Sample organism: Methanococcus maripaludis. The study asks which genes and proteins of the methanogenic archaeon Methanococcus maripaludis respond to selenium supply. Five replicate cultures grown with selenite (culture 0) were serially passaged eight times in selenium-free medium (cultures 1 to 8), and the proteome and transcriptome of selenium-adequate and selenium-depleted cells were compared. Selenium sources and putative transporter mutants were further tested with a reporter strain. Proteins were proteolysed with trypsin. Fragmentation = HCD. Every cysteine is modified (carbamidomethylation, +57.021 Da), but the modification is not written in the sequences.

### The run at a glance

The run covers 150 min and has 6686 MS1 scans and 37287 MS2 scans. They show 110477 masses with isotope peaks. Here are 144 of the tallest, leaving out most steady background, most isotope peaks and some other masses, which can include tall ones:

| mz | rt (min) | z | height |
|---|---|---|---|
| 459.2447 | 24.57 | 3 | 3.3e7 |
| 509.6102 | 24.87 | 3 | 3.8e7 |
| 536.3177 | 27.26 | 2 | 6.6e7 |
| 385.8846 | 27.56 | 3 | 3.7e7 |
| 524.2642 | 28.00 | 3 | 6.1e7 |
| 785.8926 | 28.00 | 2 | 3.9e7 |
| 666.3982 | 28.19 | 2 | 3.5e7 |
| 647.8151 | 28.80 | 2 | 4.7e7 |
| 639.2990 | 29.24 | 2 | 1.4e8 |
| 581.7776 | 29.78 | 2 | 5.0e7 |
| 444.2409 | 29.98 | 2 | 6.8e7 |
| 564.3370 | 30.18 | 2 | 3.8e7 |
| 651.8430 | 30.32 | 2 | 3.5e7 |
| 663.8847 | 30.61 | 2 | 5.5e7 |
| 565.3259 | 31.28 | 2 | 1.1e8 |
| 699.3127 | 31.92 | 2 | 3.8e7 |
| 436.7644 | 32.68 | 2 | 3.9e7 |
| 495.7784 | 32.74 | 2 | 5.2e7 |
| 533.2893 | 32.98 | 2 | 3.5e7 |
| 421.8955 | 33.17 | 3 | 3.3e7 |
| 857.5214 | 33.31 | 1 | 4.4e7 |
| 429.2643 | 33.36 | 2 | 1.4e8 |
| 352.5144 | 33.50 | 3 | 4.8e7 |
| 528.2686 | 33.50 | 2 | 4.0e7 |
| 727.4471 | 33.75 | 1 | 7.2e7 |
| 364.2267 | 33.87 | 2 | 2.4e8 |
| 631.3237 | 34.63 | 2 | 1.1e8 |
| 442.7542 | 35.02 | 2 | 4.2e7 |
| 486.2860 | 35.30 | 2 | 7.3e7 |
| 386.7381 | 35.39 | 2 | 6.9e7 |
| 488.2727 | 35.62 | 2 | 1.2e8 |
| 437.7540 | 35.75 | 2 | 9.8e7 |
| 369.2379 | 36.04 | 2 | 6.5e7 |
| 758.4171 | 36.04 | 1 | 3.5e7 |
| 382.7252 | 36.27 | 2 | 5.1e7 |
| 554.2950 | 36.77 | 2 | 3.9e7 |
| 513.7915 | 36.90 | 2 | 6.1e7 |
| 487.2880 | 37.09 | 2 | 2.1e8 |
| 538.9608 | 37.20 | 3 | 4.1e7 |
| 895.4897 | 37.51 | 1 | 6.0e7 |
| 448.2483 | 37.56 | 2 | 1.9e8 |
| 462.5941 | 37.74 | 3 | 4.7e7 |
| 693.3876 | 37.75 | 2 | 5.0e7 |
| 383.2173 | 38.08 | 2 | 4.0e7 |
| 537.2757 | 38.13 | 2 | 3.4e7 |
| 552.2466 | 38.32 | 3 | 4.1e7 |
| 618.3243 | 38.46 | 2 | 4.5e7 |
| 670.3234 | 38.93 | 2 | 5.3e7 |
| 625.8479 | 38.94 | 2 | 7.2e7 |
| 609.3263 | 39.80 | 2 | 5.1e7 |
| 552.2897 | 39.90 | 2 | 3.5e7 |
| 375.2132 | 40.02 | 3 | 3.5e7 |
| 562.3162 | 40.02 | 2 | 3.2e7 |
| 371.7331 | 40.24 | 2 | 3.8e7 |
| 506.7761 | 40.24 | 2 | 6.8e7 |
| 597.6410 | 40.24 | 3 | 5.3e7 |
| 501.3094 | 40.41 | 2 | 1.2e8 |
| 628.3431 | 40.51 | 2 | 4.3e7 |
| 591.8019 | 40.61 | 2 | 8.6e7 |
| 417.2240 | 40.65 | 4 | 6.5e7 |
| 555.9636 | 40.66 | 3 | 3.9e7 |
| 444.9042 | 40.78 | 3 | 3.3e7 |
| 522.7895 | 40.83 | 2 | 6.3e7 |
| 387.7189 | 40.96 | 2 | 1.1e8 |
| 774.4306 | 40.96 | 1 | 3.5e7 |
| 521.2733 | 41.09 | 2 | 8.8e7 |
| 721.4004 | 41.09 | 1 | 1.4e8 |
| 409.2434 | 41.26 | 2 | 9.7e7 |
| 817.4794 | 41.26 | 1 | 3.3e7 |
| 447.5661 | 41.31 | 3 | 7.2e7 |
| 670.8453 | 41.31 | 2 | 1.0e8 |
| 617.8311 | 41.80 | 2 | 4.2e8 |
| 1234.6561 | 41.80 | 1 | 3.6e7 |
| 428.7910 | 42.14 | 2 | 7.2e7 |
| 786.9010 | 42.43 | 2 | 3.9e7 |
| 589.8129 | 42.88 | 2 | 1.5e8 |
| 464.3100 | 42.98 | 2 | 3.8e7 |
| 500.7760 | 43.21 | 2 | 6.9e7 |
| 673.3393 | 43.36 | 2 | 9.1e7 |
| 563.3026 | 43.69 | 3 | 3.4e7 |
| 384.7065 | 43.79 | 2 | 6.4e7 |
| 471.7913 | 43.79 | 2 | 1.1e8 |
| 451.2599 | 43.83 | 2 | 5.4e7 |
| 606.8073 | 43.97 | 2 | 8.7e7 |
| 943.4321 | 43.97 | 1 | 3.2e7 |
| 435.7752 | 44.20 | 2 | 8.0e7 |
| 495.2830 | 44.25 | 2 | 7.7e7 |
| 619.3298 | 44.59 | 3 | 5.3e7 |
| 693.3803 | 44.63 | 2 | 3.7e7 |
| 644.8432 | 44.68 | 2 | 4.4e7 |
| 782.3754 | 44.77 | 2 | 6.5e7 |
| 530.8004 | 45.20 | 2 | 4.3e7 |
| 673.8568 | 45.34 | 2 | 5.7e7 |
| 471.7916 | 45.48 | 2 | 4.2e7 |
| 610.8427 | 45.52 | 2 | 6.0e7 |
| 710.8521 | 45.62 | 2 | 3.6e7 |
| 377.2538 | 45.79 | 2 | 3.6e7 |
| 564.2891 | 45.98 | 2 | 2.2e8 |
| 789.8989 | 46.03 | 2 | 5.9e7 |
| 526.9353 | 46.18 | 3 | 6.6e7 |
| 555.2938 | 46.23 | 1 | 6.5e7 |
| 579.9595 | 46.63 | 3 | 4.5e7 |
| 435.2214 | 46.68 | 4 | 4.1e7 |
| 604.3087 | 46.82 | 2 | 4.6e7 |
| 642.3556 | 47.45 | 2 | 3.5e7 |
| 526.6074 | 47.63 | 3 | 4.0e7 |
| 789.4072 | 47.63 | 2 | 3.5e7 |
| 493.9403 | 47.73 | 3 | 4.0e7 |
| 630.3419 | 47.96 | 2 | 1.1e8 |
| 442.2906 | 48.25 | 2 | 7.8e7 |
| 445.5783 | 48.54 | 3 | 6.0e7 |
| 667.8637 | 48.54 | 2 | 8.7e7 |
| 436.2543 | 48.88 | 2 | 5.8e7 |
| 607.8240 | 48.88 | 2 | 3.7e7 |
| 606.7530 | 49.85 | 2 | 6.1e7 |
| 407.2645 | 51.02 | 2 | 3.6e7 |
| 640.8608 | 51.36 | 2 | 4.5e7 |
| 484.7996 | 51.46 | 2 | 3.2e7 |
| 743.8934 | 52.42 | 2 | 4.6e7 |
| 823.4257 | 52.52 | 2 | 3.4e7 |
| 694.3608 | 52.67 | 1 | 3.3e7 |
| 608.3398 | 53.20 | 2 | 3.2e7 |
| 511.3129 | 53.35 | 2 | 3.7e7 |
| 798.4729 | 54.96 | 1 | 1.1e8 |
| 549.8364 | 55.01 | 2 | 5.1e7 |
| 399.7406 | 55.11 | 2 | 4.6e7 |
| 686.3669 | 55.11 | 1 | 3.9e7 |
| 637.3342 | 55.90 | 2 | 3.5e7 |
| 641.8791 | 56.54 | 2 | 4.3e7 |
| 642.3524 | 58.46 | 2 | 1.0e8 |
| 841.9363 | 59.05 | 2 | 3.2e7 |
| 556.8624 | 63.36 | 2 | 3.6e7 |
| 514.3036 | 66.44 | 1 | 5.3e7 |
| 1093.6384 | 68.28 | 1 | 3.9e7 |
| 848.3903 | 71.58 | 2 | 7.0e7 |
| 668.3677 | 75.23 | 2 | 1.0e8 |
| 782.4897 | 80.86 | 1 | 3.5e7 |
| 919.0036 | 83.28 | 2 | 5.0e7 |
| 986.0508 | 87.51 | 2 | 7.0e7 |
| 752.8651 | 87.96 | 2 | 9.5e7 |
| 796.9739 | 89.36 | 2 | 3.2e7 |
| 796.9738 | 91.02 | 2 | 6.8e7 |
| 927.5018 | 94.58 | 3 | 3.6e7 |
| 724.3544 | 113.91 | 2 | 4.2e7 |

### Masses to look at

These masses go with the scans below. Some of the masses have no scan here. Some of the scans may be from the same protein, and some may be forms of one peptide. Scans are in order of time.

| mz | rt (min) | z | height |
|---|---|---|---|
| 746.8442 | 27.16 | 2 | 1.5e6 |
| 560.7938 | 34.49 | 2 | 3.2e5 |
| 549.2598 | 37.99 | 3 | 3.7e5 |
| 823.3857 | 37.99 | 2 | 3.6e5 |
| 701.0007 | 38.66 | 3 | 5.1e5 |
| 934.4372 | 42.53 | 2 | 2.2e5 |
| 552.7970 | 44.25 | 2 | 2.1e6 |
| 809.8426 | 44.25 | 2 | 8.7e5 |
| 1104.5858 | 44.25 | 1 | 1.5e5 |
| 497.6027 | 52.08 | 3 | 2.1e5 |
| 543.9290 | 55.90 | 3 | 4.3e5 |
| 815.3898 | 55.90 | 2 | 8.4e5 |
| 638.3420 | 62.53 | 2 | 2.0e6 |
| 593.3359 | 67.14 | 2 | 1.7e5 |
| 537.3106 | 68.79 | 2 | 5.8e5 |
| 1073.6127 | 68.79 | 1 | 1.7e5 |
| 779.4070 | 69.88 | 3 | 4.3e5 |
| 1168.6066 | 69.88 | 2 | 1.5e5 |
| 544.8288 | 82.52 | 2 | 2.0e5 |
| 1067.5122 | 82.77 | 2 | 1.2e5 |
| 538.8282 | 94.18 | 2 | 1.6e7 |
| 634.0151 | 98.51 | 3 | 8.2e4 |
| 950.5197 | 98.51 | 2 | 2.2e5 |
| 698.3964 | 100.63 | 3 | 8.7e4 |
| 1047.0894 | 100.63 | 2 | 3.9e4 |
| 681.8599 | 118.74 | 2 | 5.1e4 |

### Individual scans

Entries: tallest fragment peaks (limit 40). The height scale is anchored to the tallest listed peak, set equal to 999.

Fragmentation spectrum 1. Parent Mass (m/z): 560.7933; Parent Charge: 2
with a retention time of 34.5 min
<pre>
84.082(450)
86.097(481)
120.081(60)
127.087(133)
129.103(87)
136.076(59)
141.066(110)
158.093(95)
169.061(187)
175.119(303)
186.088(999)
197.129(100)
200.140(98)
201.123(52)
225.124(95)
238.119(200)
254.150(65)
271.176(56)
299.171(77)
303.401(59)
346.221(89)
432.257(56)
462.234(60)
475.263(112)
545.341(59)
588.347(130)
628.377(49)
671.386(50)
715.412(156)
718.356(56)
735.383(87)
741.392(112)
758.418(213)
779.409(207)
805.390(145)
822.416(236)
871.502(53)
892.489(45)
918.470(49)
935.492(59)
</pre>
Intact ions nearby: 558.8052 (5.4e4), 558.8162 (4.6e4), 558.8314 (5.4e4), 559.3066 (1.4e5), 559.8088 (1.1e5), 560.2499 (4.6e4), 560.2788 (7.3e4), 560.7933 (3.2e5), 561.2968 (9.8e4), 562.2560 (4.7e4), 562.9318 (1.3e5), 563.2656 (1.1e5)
Ions assigned:
175.119  y1 +R
346.221  y2 +K[Carbamyl]
475.263  y3 +E
588.347  y4 +I
735.383  y5 +M[Oxidation]
822.416  y6 +S
935.492  y7 +I
186.088  b2 +AN
299.171  b3 +I
671.386  y5-CH4SO
718.356  y5-NH3
758.418  y6-CH4SO
805.390  y6-NH3
871.502  y7-CH4SO
918.470  y7-NH3
169.061  b2-NH3
158.093  a2
271.176  a3
201.123  int(IS)
86.097  imm(L/I)
Assignment: ANISM[Oxidation]IEK[Carbamyl]R (confidence 0.90)

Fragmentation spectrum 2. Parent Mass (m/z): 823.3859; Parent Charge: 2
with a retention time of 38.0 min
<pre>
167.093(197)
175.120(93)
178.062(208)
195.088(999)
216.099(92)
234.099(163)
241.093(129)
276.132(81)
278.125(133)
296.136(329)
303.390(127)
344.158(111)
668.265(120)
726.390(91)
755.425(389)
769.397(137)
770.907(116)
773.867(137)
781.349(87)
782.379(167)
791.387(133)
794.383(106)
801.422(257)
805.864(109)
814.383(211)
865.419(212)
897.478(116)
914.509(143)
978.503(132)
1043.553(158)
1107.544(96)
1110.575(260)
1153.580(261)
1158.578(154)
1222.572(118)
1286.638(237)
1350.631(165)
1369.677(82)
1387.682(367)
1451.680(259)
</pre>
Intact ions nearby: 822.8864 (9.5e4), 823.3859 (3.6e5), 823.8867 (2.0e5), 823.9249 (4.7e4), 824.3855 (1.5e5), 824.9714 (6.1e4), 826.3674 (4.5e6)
Ions assigned:
175.120  y1 +R
794.383  y7
865.419  y8 +A
978.503  y9 +I
1107.544  y10 +E
1222.572  y11 +D
1350.631  y12 +Q
1451.680  y13 +T
195.088  b2 +GH
296.136  b3 +T
668.265  b6 +QDE
781.349  b7 +I
801.422  y8-CH4SO
914.509  y9-CH4SO
1043.553  y10-CH4SO
1158.578  y11-CH4SO
1286.638  y12-CH4SO
1387.682  y13-CH4SO
278.125  b3-H2O
167.093  a2
791.387  precursor-CH4SO++
814.383  precursor-H2O++
Assignment: GHTQDEIANIM[Oxidation]GTSR (confidence 0.99)

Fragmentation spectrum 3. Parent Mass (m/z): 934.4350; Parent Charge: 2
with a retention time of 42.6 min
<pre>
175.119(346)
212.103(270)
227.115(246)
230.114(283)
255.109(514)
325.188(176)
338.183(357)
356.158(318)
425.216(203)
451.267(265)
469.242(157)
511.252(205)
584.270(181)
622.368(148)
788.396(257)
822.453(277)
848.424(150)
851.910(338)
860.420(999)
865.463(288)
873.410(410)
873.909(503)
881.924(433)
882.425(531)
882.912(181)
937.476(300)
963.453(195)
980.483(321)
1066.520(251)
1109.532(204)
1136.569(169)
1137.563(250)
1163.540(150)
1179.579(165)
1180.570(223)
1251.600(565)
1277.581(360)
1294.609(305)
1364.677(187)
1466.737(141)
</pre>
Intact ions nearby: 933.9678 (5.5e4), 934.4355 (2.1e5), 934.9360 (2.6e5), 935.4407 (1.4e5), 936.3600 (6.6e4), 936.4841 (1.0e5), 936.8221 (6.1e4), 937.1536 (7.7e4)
Ions assigned: -
Assignment: none found

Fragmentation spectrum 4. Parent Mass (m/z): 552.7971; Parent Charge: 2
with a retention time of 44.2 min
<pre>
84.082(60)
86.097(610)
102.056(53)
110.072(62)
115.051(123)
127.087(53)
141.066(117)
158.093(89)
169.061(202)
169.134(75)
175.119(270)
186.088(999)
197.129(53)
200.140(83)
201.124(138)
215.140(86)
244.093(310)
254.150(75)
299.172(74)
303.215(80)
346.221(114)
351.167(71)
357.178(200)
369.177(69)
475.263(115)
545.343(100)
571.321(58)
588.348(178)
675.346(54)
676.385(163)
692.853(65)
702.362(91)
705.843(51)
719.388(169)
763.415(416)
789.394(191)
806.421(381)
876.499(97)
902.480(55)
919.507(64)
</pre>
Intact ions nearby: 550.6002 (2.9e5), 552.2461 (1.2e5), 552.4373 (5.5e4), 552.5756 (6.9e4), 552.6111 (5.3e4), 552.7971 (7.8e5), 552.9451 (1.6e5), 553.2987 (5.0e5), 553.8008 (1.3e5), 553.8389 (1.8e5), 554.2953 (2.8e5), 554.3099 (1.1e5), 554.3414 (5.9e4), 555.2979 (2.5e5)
Compared with scan 1, this peptide measures about 15.99 Da lighter. Shared peaks include scan 1's b2, b3, y1, y2, y3 and y4. Moved by the same mass: that scan's y5 to 719.388, y6 to 806.421, y7 to 919.507.
Ions assigned:
175.119  y1 +R
346.221  y2 +K[Carbamyl]
475.263  y3 +E
588.348  y4 +I
719.388  y5 +M
806.421  y6 +S
919.507  y7 +I
186.088  b2 +AN
299.172  b3 +I
571.321  y4-NH3
702.362  y5-NH3
789.394  y6-NH3
902.480  y7-NH3
169.061  b2-NH3
369.177  b4-NH3
158.093  a2
201.124  int(IS)
86.097  imm(L/I)
102.056  imm(E)
Assignment: ANISMIEK[Carbamyl]R (confidence 0.85)

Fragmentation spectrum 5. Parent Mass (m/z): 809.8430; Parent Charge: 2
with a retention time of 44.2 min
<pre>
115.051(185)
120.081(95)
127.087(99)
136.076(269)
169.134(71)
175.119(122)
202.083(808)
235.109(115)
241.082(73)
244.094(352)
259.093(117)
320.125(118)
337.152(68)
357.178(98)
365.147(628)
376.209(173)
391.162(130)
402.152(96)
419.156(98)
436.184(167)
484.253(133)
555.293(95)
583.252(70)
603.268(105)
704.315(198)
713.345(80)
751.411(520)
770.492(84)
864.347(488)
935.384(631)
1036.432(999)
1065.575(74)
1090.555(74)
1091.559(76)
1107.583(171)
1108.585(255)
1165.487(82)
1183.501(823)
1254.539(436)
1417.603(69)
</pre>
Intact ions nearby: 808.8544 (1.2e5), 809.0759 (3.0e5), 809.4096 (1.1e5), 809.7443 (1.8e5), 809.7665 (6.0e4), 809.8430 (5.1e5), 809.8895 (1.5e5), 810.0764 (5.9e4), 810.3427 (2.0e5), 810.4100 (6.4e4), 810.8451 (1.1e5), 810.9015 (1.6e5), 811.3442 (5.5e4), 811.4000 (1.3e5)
Ions assigned:
175.119  y1 +R
603.268  y5
704.315  y6 +T
864.347  y7 +C
935.384  y8 +A
1036.432  y9 +T
1183.501  y10 +F
1254.539  y11 +A
1417.603  y12 +Y
202.083  b2 +SN
365.147  b3 +Y
436.184  b4 +A
583.252  b5 +F
1165.487  y10-H2O
419.156  b4-NH3
337.152  a3
235.109  int(YA)
120.081  imm(F)
136.076  imm(Y)
Assignment: SNYAFTACTNCGPR (confidence 0.99)

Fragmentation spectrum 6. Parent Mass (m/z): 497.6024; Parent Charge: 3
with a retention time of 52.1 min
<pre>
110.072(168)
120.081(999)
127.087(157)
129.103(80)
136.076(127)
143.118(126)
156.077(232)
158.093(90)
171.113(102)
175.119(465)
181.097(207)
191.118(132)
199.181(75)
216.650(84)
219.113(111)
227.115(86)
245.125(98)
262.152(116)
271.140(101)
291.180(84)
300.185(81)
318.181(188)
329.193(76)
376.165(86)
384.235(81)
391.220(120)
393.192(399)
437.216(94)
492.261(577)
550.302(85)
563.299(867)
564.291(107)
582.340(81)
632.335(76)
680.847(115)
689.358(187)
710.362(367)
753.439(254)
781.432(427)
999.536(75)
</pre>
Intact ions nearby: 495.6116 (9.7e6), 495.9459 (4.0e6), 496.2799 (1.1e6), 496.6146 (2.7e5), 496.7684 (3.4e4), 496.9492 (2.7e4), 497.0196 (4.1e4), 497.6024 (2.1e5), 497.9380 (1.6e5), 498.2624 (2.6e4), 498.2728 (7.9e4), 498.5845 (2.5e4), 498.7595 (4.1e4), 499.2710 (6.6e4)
Ions assigned:
175.119  y1 +R
262.152  y2 +S
393.192  y3 +M
492.261  y4 +V
563.299  y5 +A
710.362  y6 +F
632.335  y11++
689.358  y12++ +N
384.235  b3 +LNR
582.340  b5 +PT
781.432  b7 +QA
391.220  b7++
999.536  b9 +FA
158.093  y1-NH3
245.125  y2-NH3
376.165  y3-NH3
680.847  y12-NH3++
753.439  a7
143.118  int(AV-CO)
171.113  int(AV)
191.118  int(AF-CO)
219.113  int(AF)
318.181  int(FAV)
120.081  imm(F)
Assignment: LNRPTQAFAVMSR (confidence 0.99)

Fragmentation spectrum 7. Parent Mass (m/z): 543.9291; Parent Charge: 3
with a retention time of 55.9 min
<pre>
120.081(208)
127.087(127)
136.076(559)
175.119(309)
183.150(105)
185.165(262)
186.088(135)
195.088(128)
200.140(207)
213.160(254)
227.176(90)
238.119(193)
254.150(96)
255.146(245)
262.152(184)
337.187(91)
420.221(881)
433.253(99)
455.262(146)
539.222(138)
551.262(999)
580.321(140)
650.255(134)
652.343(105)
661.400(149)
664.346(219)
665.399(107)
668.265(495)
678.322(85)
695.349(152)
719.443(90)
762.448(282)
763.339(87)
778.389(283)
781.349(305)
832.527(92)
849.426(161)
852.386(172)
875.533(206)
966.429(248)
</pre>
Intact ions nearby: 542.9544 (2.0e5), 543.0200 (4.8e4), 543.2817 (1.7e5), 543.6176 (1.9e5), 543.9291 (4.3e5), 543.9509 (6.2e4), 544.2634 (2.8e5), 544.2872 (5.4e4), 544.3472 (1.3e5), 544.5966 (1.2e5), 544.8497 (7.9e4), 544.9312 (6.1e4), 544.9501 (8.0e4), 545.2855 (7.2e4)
Compared with scan 2, the neutral mass is about 15.99 Da lighter. Recurring here: that scan's b2, b6, b7 and y1. Moved by the same mass: that scan's y7 to 778.389, y8 to 849.426.
Ions assigned:
175.119  y1 +R
262.152  y2 +S
420.221  y4 +GT
551.262  y5 +M
664.346  y6 +I
778.389  y7 +N
849.426  y8 +A
195.088  b2 +GH
539.222  b5 +TQD
668.265  b6 +E
781.349  b7 +I
852.386  b8 +A
966.429  b9 +N
650.255  b6-H2O
763.339  b7-H2O
186.088  int(AN)
Assignment: GHTQDEIANIMGTSR (confidence 0.99)

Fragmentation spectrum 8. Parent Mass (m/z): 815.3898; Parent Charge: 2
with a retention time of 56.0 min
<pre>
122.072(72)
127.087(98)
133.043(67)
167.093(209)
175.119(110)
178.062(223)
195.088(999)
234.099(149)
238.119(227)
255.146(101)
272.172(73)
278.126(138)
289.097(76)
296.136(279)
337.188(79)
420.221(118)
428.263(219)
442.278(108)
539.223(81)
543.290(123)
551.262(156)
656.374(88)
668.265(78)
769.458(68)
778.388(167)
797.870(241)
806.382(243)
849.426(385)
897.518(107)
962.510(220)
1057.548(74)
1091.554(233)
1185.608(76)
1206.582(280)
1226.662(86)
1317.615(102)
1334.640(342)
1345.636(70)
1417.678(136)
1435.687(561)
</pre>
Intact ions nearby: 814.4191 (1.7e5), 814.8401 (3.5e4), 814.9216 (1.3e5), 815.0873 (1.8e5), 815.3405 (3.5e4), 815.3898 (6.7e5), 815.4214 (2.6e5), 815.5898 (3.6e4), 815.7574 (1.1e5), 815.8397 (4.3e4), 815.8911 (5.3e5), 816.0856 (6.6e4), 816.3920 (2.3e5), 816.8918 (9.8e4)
The same neutral mass as scan 7, at another charge and at about the same time. The peaks in common include that scan's b2, b5, b6, y1, y4, y5, y7 and y8.
Ions assigned:
175.119  y1 +R
420.221  y4 +GTS
551.262  y5 +M
778.388  y7 +NI
849.426  y8 +A
962.510  y9 +I
1091.554  y10 +E
1206.582  y11 +D
1334.640  y12 +Q
1435.687  y13 +T
195.088  b2 +GH
296.136  b3 +T
539.223  b5 +QD
668.265  b6 +E
1317.615  y12-NH3
1417.678  y13-H2O
278.126  b3-H2O
167.093  a2
806.382  precursor-H2O++
Assignment: GHTQDEIANIMGTSR (confidence 0.99)

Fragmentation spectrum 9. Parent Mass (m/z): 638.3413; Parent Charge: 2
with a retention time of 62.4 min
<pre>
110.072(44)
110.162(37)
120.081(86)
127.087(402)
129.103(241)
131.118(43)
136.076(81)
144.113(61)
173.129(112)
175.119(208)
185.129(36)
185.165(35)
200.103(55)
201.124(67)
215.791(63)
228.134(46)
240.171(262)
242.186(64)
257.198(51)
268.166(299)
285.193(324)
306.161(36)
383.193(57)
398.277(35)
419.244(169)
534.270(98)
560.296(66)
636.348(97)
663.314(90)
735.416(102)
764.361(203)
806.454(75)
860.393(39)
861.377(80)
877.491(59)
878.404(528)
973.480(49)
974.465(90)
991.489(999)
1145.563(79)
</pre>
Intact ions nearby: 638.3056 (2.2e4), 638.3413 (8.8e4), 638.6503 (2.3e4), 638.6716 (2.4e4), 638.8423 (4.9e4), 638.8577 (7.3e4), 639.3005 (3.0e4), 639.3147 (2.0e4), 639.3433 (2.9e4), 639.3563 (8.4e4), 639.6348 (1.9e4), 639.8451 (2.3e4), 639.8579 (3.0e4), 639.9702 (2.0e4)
Ions assigned:
175.119  y1 +R
306.161  y2 +M
419.244  y3 +I
534.270  y4 +D
663.314  y5 +E
764.361  y6 +T
878.404  y7 +N
991.489  y8 +L
285.193  b2 +IK[Carbamyl]
398.277  b3 +L
860.393  y7-H2O
861.377  y7-NH3
973.480  y8-H2O
974.465  y8-NH3
1145.563  y9-NH3
268.166  b2-NH3
257.198  a2
228.134  int(LN)
Assignment: IK[Carbamyl]LNTEDIMR (confidence 0.80); else [Carbamyl]-IKLNTEDIMR (confidence 0.10)

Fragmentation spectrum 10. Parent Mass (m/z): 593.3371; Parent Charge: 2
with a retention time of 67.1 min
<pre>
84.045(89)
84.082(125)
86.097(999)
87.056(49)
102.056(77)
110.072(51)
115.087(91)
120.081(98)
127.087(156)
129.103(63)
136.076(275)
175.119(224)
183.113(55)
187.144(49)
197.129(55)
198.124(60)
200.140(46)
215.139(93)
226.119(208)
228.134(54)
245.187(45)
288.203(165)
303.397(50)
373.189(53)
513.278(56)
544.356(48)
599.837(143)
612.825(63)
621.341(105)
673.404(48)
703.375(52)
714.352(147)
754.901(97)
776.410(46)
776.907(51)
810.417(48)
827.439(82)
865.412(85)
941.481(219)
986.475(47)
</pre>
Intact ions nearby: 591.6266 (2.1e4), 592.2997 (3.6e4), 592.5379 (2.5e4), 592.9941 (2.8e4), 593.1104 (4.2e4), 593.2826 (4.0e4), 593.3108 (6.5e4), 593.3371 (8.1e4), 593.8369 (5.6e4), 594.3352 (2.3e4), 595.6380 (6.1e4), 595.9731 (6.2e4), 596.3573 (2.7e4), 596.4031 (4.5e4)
Ions assigned:
245.187  y2 +LI
513.278  b4
714.352  b6 +SN
827.439  b7 +L
941.481  b8 +N
810.417  b7-NH3
84.045  imm(E-H2O)
86.097  imm(L/I)
87.056  imm(N)
102.056  imm(E)
Assignment: RNLESNLNLI (confidence 0.60)

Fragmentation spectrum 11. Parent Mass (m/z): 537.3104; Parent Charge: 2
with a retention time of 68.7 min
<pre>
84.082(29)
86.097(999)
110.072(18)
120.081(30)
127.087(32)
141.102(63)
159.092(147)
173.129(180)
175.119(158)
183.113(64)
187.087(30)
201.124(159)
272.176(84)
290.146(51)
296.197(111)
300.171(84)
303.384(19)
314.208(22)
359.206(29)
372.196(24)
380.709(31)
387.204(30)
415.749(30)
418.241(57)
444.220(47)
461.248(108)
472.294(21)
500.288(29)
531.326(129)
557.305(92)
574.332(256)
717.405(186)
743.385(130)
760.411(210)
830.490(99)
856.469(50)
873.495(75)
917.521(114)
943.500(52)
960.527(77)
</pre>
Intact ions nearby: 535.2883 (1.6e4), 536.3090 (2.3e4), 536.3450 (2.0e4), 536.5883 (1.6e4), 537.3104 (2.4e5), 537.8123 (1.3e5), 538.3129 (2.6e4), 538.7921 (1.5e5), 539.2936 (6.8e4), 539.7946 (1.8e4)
Ions assigned:
175.119  y1 +R
290.146  y2 +D
461.248  y3 +K[Carbamyl]
574.332  y4 +I
760.411  y5 +W
380.709  y5++
873.495  y6 +L
960.527  y7 +S
201.124  b2 +IS
314.208  b3 +L
500.288  b4 +W
444.220  y3-NH3
557.305  y4-NH3
743.385  y5-NH3
372.196  y5-NH3++
856.469  y6-NH3
943.500  y7-NH3
183.113  b2-H2O
296.197  b3-H2O
173.129  a2
472.294  a4
272.176  int(LW-CO)
300.171  int(LW)
387.204  int(SLW)
86.097  imm(L/I)
159.092  imm(W)
Assignment: ISLWIK[Carbamyl]DR (confidence 0.90)

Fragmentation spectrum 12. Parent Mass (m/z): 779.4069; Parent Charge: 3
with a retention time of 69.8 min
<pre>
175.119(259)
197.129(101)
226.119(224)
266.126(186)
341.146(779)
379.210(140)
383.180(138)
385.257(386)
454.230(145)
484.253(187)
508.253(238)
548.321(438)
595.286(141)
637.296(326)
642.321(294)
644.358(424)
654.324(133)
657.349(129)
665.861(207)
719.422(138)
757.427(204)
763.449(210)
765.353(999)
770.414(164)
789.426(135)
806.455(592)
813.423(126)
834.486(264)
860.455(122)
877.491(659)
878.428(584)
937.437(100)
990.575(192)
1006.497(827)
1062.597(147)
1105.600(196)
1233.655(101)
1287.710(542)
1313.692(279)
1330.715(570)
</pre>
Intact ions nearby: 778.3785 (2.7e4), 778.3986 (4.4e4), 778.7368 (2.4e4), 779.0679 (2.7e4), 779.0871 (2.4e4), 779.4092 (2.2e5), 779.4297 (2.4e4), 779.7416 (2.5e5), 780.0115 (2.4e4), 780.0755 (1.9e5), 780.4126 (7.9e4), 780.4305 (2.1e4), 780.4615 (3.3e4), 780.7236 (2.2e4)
Ions assigned:
175.119  y1 +R
385.257  y3 +PL
548.321  y4 +Y
719.422  y5 +K[Carbamyl]
806.455  y6 +S
877.491  y7 +A
990.575  y8 +L
1105.600  y9 +D
1233.655  y11 +GA
1330.715  y12 +P
665.861  y12++
266.126  b3 +AGH
379.210  b4 +L
508.253  b5 +E
637.296  b6 +E
765.353  b7 +Q
383.180  b7++
1006.497  b9 +IQ
789.426  y6-NH3
1313.692  y12-NH3
657.349  y12-NH3++
226.119  int(QP)
341.146  int(PGAD)
454.230  int(PGADL)
Assignment: AGHLEEQIQPGADLASK[Carbamyl]YPLR (confidence 0.90)

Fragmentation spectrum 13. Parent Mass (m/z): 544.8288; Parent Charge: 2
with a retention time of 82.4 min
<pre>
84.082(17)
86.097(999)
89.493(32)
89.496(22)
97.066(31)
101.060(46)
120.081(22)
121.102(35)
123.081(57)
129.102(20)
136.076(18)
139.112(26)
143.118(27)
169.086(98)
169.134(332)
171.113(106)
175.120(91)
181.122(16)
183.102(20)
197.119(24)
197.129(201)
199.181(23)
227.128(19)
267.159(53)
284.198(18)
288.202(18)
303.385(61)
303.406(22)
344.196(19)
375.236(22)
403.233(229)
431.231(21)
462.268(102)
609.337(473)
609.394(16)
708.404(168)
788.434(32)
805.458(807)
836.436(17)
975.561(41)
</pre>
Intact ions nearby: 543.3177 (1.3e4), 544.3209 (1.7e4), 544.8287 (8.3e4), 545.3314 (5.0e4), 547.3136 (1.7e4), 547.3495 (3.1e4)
Ions assigned:
175.120  y1 +R
288.202  y2 +I
375.236  y3 +S
462.268  y4 +S
609.337  y5 +F
708.404  y6 +V
805.458  y7 +P
403.233  y7++
975.561  y9 +GI
171.113  b2 +IG
284.198  b3 +I
788.434  y7-NH3
143.118  a2
169.134  int(PV-CO)
197.129  int(PV)
344.196  int(PVF)
431.231  int(PVFS)
86.097  imm(L/I)
120.081  imm(F)
Assignment: IGIPVFSSIR (confidence 0.99)

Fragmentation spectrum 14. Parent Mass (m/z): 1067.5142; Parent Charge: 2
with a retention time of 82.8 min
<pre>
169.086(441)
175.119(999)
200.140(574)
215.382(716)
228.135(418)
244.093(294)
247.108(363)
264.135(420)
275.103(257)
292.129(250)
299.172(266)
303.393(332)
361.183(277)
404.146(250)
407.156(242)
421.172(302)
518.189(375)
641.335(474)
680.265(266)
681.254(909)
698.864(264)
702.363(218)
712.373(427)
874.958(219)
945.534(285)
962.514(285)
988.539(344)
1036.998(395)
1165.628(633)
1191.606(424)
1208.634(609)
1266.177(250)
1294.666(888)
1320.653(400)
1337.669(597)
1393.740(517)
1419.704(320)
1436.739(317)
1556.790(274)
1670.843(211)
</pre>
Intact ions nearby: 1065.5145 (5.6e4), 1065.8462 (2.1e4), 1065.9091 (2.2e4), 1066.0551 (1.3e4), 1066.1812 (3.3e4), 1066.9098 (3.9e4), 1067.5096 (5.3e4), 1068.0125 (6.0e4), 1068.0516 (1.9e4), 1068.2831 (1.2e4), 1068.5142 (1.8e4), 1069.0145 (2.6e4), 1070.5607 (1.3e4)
Ions assigned:
175.119  y1 +R
361.183  y3 +AD
988.539  y8
1208.634  y10 +GY
1337.669  y11 +E
1436.739  y12 +V
292.129  b2 +QY
421.172  b3 +E
1191.606  y10-NH3
1320.653  y11-NH3
1419.704  y12-NH3
275.103  b2-NH3
404.146  b3-NH3
518.189  b4-NH3
680.265  b5-H2O
681.254  b5-NH3
264.135  a2
244.093  int(EN)
407.156  int(YEN)
Assignment: QYENYVEGYTIEK[Carbamyl]LADR (confidence 0.75)

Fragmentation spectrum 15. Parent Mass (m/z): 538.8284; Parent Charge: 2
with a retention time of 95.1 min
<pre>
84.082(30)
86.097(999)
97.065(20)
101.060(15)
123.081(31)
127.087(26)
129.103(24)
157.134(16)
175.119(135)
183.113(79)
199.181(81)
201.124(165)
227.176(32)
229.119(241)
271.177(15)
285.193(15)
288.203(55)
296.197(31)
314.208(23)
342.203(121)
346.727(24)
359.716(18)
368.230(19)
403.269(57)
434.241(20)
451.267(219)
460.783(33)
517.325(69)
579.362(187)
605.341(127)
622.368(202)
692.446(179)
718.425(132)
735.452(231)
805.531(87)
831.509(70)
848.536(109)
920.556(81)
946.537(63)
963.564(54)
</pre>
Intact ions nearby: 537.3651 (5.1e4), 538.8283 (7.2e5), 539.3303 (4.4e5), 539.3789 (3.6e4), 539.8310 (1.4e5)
Ions assigned: -
Assignment: not identified

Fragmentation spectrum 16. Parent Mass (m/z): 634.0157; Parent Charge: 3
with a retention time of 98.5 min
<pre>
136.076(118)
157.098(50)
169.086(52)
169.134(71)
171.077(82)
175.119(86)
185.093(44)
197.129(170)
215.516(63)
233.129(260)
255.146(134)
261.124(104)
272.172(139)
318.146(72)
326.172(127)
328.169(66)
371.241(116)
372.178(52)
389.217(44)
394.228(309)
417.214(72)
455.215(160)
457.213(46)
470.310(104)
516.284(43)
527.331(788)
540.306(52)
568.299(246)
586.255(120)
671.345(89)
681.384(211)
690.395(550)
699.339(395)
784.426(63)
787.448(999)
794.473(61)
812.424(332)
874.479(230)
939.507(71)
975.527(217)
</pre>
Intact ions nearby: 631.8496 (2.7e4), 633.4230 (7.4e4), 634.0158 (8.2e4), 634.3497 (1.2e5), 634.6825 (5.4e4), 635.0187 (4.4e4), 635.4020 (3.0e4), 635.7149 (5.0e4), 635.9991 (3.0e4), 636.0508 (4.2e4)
Ions assigned:
175.119  y1 +R
272.172  y2 +P
371.241  y3 +V
470.310  y4 +V
527.331  y5 +G
690.395  y6 +Y
787.448  y7 +P
394.228  y7++
874.479  y8 +S
975.527  y9 +T
328.169  b3 +MPV
457.213  b4 +E
586.255  b5 +E
699.339  b6 +L
812.424  b7 +I
255.146  y2-NH3
671.345  a6
784.426  a7
157.098  int(GV)
169.134  int(PV-CO)
185.093  int(SP)
197.129  int(PV)
233.129  int(PY-CO)
261.124  int(PY)
318.146  int(PYG)
326.172  int(PVE)
372.178  int(EEL)
417.214  int(PYGV)
455.215  int(PVEE)
516.284  int(PYGVV)
568.299  int(PVEEL)
681.384  int(PVEELI)
136.076  imm(Y)
Assignment: MPVEELILTSPYGVVPR (confidence 0.99)

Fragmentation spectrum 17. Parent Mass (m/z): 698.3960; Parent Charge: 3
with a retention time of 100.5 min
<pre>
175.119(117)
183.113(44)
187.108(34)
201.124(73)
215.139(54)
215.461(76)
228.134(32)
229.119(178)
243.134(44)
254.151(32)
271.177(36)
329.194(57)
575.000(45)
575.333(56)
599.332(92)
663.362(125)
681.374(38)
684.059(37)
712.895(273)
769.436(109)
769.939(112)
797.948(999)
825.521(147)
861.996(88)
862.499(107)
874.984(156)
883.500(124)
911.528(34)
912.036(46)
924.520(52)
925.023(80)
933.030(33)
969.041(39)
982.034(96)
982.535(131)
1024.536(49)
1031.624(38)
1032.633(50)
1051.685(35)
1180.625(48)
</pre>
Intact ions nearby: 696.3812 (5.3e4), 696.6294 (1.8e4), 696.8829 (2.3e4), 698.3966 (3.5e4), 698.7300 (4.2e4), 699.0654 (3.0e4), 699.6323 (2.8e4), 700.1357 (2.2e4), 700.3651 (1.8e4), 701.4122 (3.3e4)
Ions assigned:
175.119  y1 +R
681.374  y5
599.332  y10++
663.362  y11++ +Q
712.895  y12++ +V
769.436  y13++ +I
797.948  y14++ +G
883.500  y15++ +K[Carbamyl]
933.030  y16++ +V
229.119  b2 +ID
1024.536  y8-NH3
1180.625  y10-NH3
874.984  y15-NH3++
924.520  y16-NH3++
982.034  y17-NH3++
201.124  a2
228.134  int(VQ)
271.177  int(VK[Carbamyl])
769.939  y13++ isotope
925.023  y16-NH3++ isotope
982.535  y17-NH3++ isotope
Assignment: IDVK[Carbamyl]GIVQGVGFRPFVYR (confidence 0.90)

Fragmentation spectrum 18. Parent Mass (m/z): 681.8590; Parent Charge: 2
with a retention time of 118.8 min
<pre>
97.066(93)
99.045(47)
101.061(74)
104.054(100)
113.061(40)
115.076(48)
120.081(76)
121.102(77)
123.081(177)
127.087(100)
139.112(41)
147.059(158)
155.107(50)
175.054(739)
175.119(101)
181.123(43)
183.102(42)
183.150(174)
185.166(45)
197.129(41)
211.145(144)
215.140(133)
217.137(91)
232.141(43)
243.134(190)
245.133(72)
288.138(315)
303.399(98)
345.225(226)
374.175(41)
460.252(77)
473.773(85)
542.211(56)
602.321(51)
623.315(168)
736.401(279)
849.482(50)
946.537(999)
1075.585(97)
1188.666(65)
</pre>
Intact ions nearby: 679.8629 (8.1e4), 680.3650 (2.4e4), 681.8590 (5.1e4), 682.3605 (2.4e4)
Ions assigned:
175.119  y1 +R
232.141  y2 +G
345.225  y3 +I
460.252  y4 +D
623.315  y5 +Y
736.401  y6 +L
849.482  y7 +I
946.537  y8 +P
473.773  y8++
1075.585  y9 +E
1188.666  y10 +L
175.054  b1 +[Carbamyl]-M
288.138  b2 +L
147.059  a1
183.150  int(PI-CO)
211.145  int(PI)
215.140  int(LE-CO)
243.134  int(LE)
602.321  int(PILYD)
104.054  imm(M)
Assignment: [Carbamyl]-MLEPILYDIGR (confidence 0.90)

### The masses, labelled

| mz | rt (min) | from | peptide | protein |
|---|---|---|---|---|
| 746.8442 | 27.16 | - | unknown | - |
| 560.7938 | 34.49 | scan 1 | ANISM[Oxidation]IEK[Carbamyl]R | MMP0086 |
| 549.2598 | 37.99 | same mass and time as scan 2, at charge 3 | GHTQDEIANIM[Oxidation]GTSR | MMP0086 |
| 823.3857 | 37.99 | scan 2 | GHTQDEIANIM[Oxidation]GTSR | MMP0086 |
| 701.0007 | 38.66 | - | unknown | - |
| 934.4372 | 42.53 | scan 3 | unknown | - |
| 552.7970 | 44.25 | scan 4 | ANISMIEK[Carbamyl]R | MMP0086 |
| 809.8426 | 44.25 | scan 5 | SNYAFTACTNCGPR | hypF |
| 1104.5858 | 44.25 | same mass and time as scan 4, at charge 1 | ANISMIEK[Carbamyl]R | MMP0086 |
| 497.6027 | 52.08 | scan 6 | LNRPTQAFAVMSR | hypF |
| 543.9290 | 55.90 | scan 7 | GHTQDEIANIMGTSR | MMP0086 |
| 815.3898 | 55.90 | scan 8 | GHTQDEIANIMGTSR | MMP0086 |
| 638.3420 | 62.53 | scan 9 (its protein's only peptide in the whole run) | IK[Carbamyl]LNTEDIMR (site uncertain) | nusA (rests on one peptide) |
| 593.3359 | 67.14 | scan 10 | RNLESNLNLI (uncertain) | Ribosomal protein S12 methylthiotransferase accessory factor (A0A7J9RX85), if the peptide is right |
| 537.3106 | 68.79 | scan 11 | ISLWIK[Carbamyl]DR | Ribosomal protein S12 methylthiotransferase accessory factor (A0A7J9RX85) |
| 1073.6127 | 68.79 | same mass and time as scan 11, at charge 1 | ISLWIK[Carbamyl]DR | Ribosomal protein S12 methylthiotransferase accessory factor (A0A7J9RX85) |
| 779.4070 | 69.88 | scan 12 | AGHLEEQIQPGADLASK[Carbamyl]YPLR | hypF |
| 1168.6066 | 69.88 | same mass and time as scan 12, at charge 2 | AGHLEEQIQPGADLASK[Carbamyl]YPLR | hypF |
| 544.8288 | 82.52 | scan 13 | IGIPVFSSIR | Ribosomal protein S12 methylthiotransferase accessory factor (A0A7J9RX85) |
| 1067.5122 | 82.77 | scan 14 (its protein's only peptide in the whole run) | QYENYVEGYTIEK[Carbamyl]LADR (uncertain) | Benzoyl-CoA reductase/2-hydroxyglutaryl-CoA dehydratase subunit BcrC/BadD/HgdB (A0A7J9NVU9), if the peptide is right (rests on one peptide) |
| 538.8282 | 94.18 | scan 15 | unknown | - |
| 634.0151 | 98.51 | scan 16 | MPVEELILTSPYGVVPR | Archaeosine synthase (A0A8T4CNJ4) |
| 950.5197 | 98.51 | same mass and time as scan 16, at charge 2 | MPVEELILTSPYGVVPR | Archaeosine synthase (A0A8T4CNJ4) |
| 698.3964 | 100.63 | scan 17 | IDVK[Carbamyl]GIVQGVGFRPFVYR | hypF |
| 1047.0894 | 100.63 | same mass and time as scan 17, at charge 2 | IDVK[Carbamyl]GIVQGVGFRPFVYR | hypF |
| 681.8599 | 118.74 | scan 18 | [Carbamyl]-MLEPILYDIGR | Archaeosine synthase (A0A8T4CNJ4) |

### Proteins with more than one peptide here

- Scans 1, 2, 4, 7 and 8: 2 peptides of Putative transcriptional regulatory protein MMP0086 (MMP0086, Q6M132). These scans cover residues 19-42 of its 149 residues.
- Scans 5, 6, 12 and 17: 4 peptides of Carbamoyltransferase (hypF, A0A2L1CAH7). These scans cover residues 6-23, 128-141, 246-258 and 545-565 of its 771 residues.
- Scans 11 and 13: 2 peptides of Ribosomal protein S12 methylthiotransferase accessory factor (HNP93_000673, A0A7J9RX85). These scans cover residues 45-54 and 381-388 of its 400 residues. Scan 10 may belong here too.
- Scans 16 and 18: 2 peptides of Archaeosine synthase (HNP85_001310, A0A8T4CNJ4). These scans cover residues 1-11 and 292-308 of its 538 residues.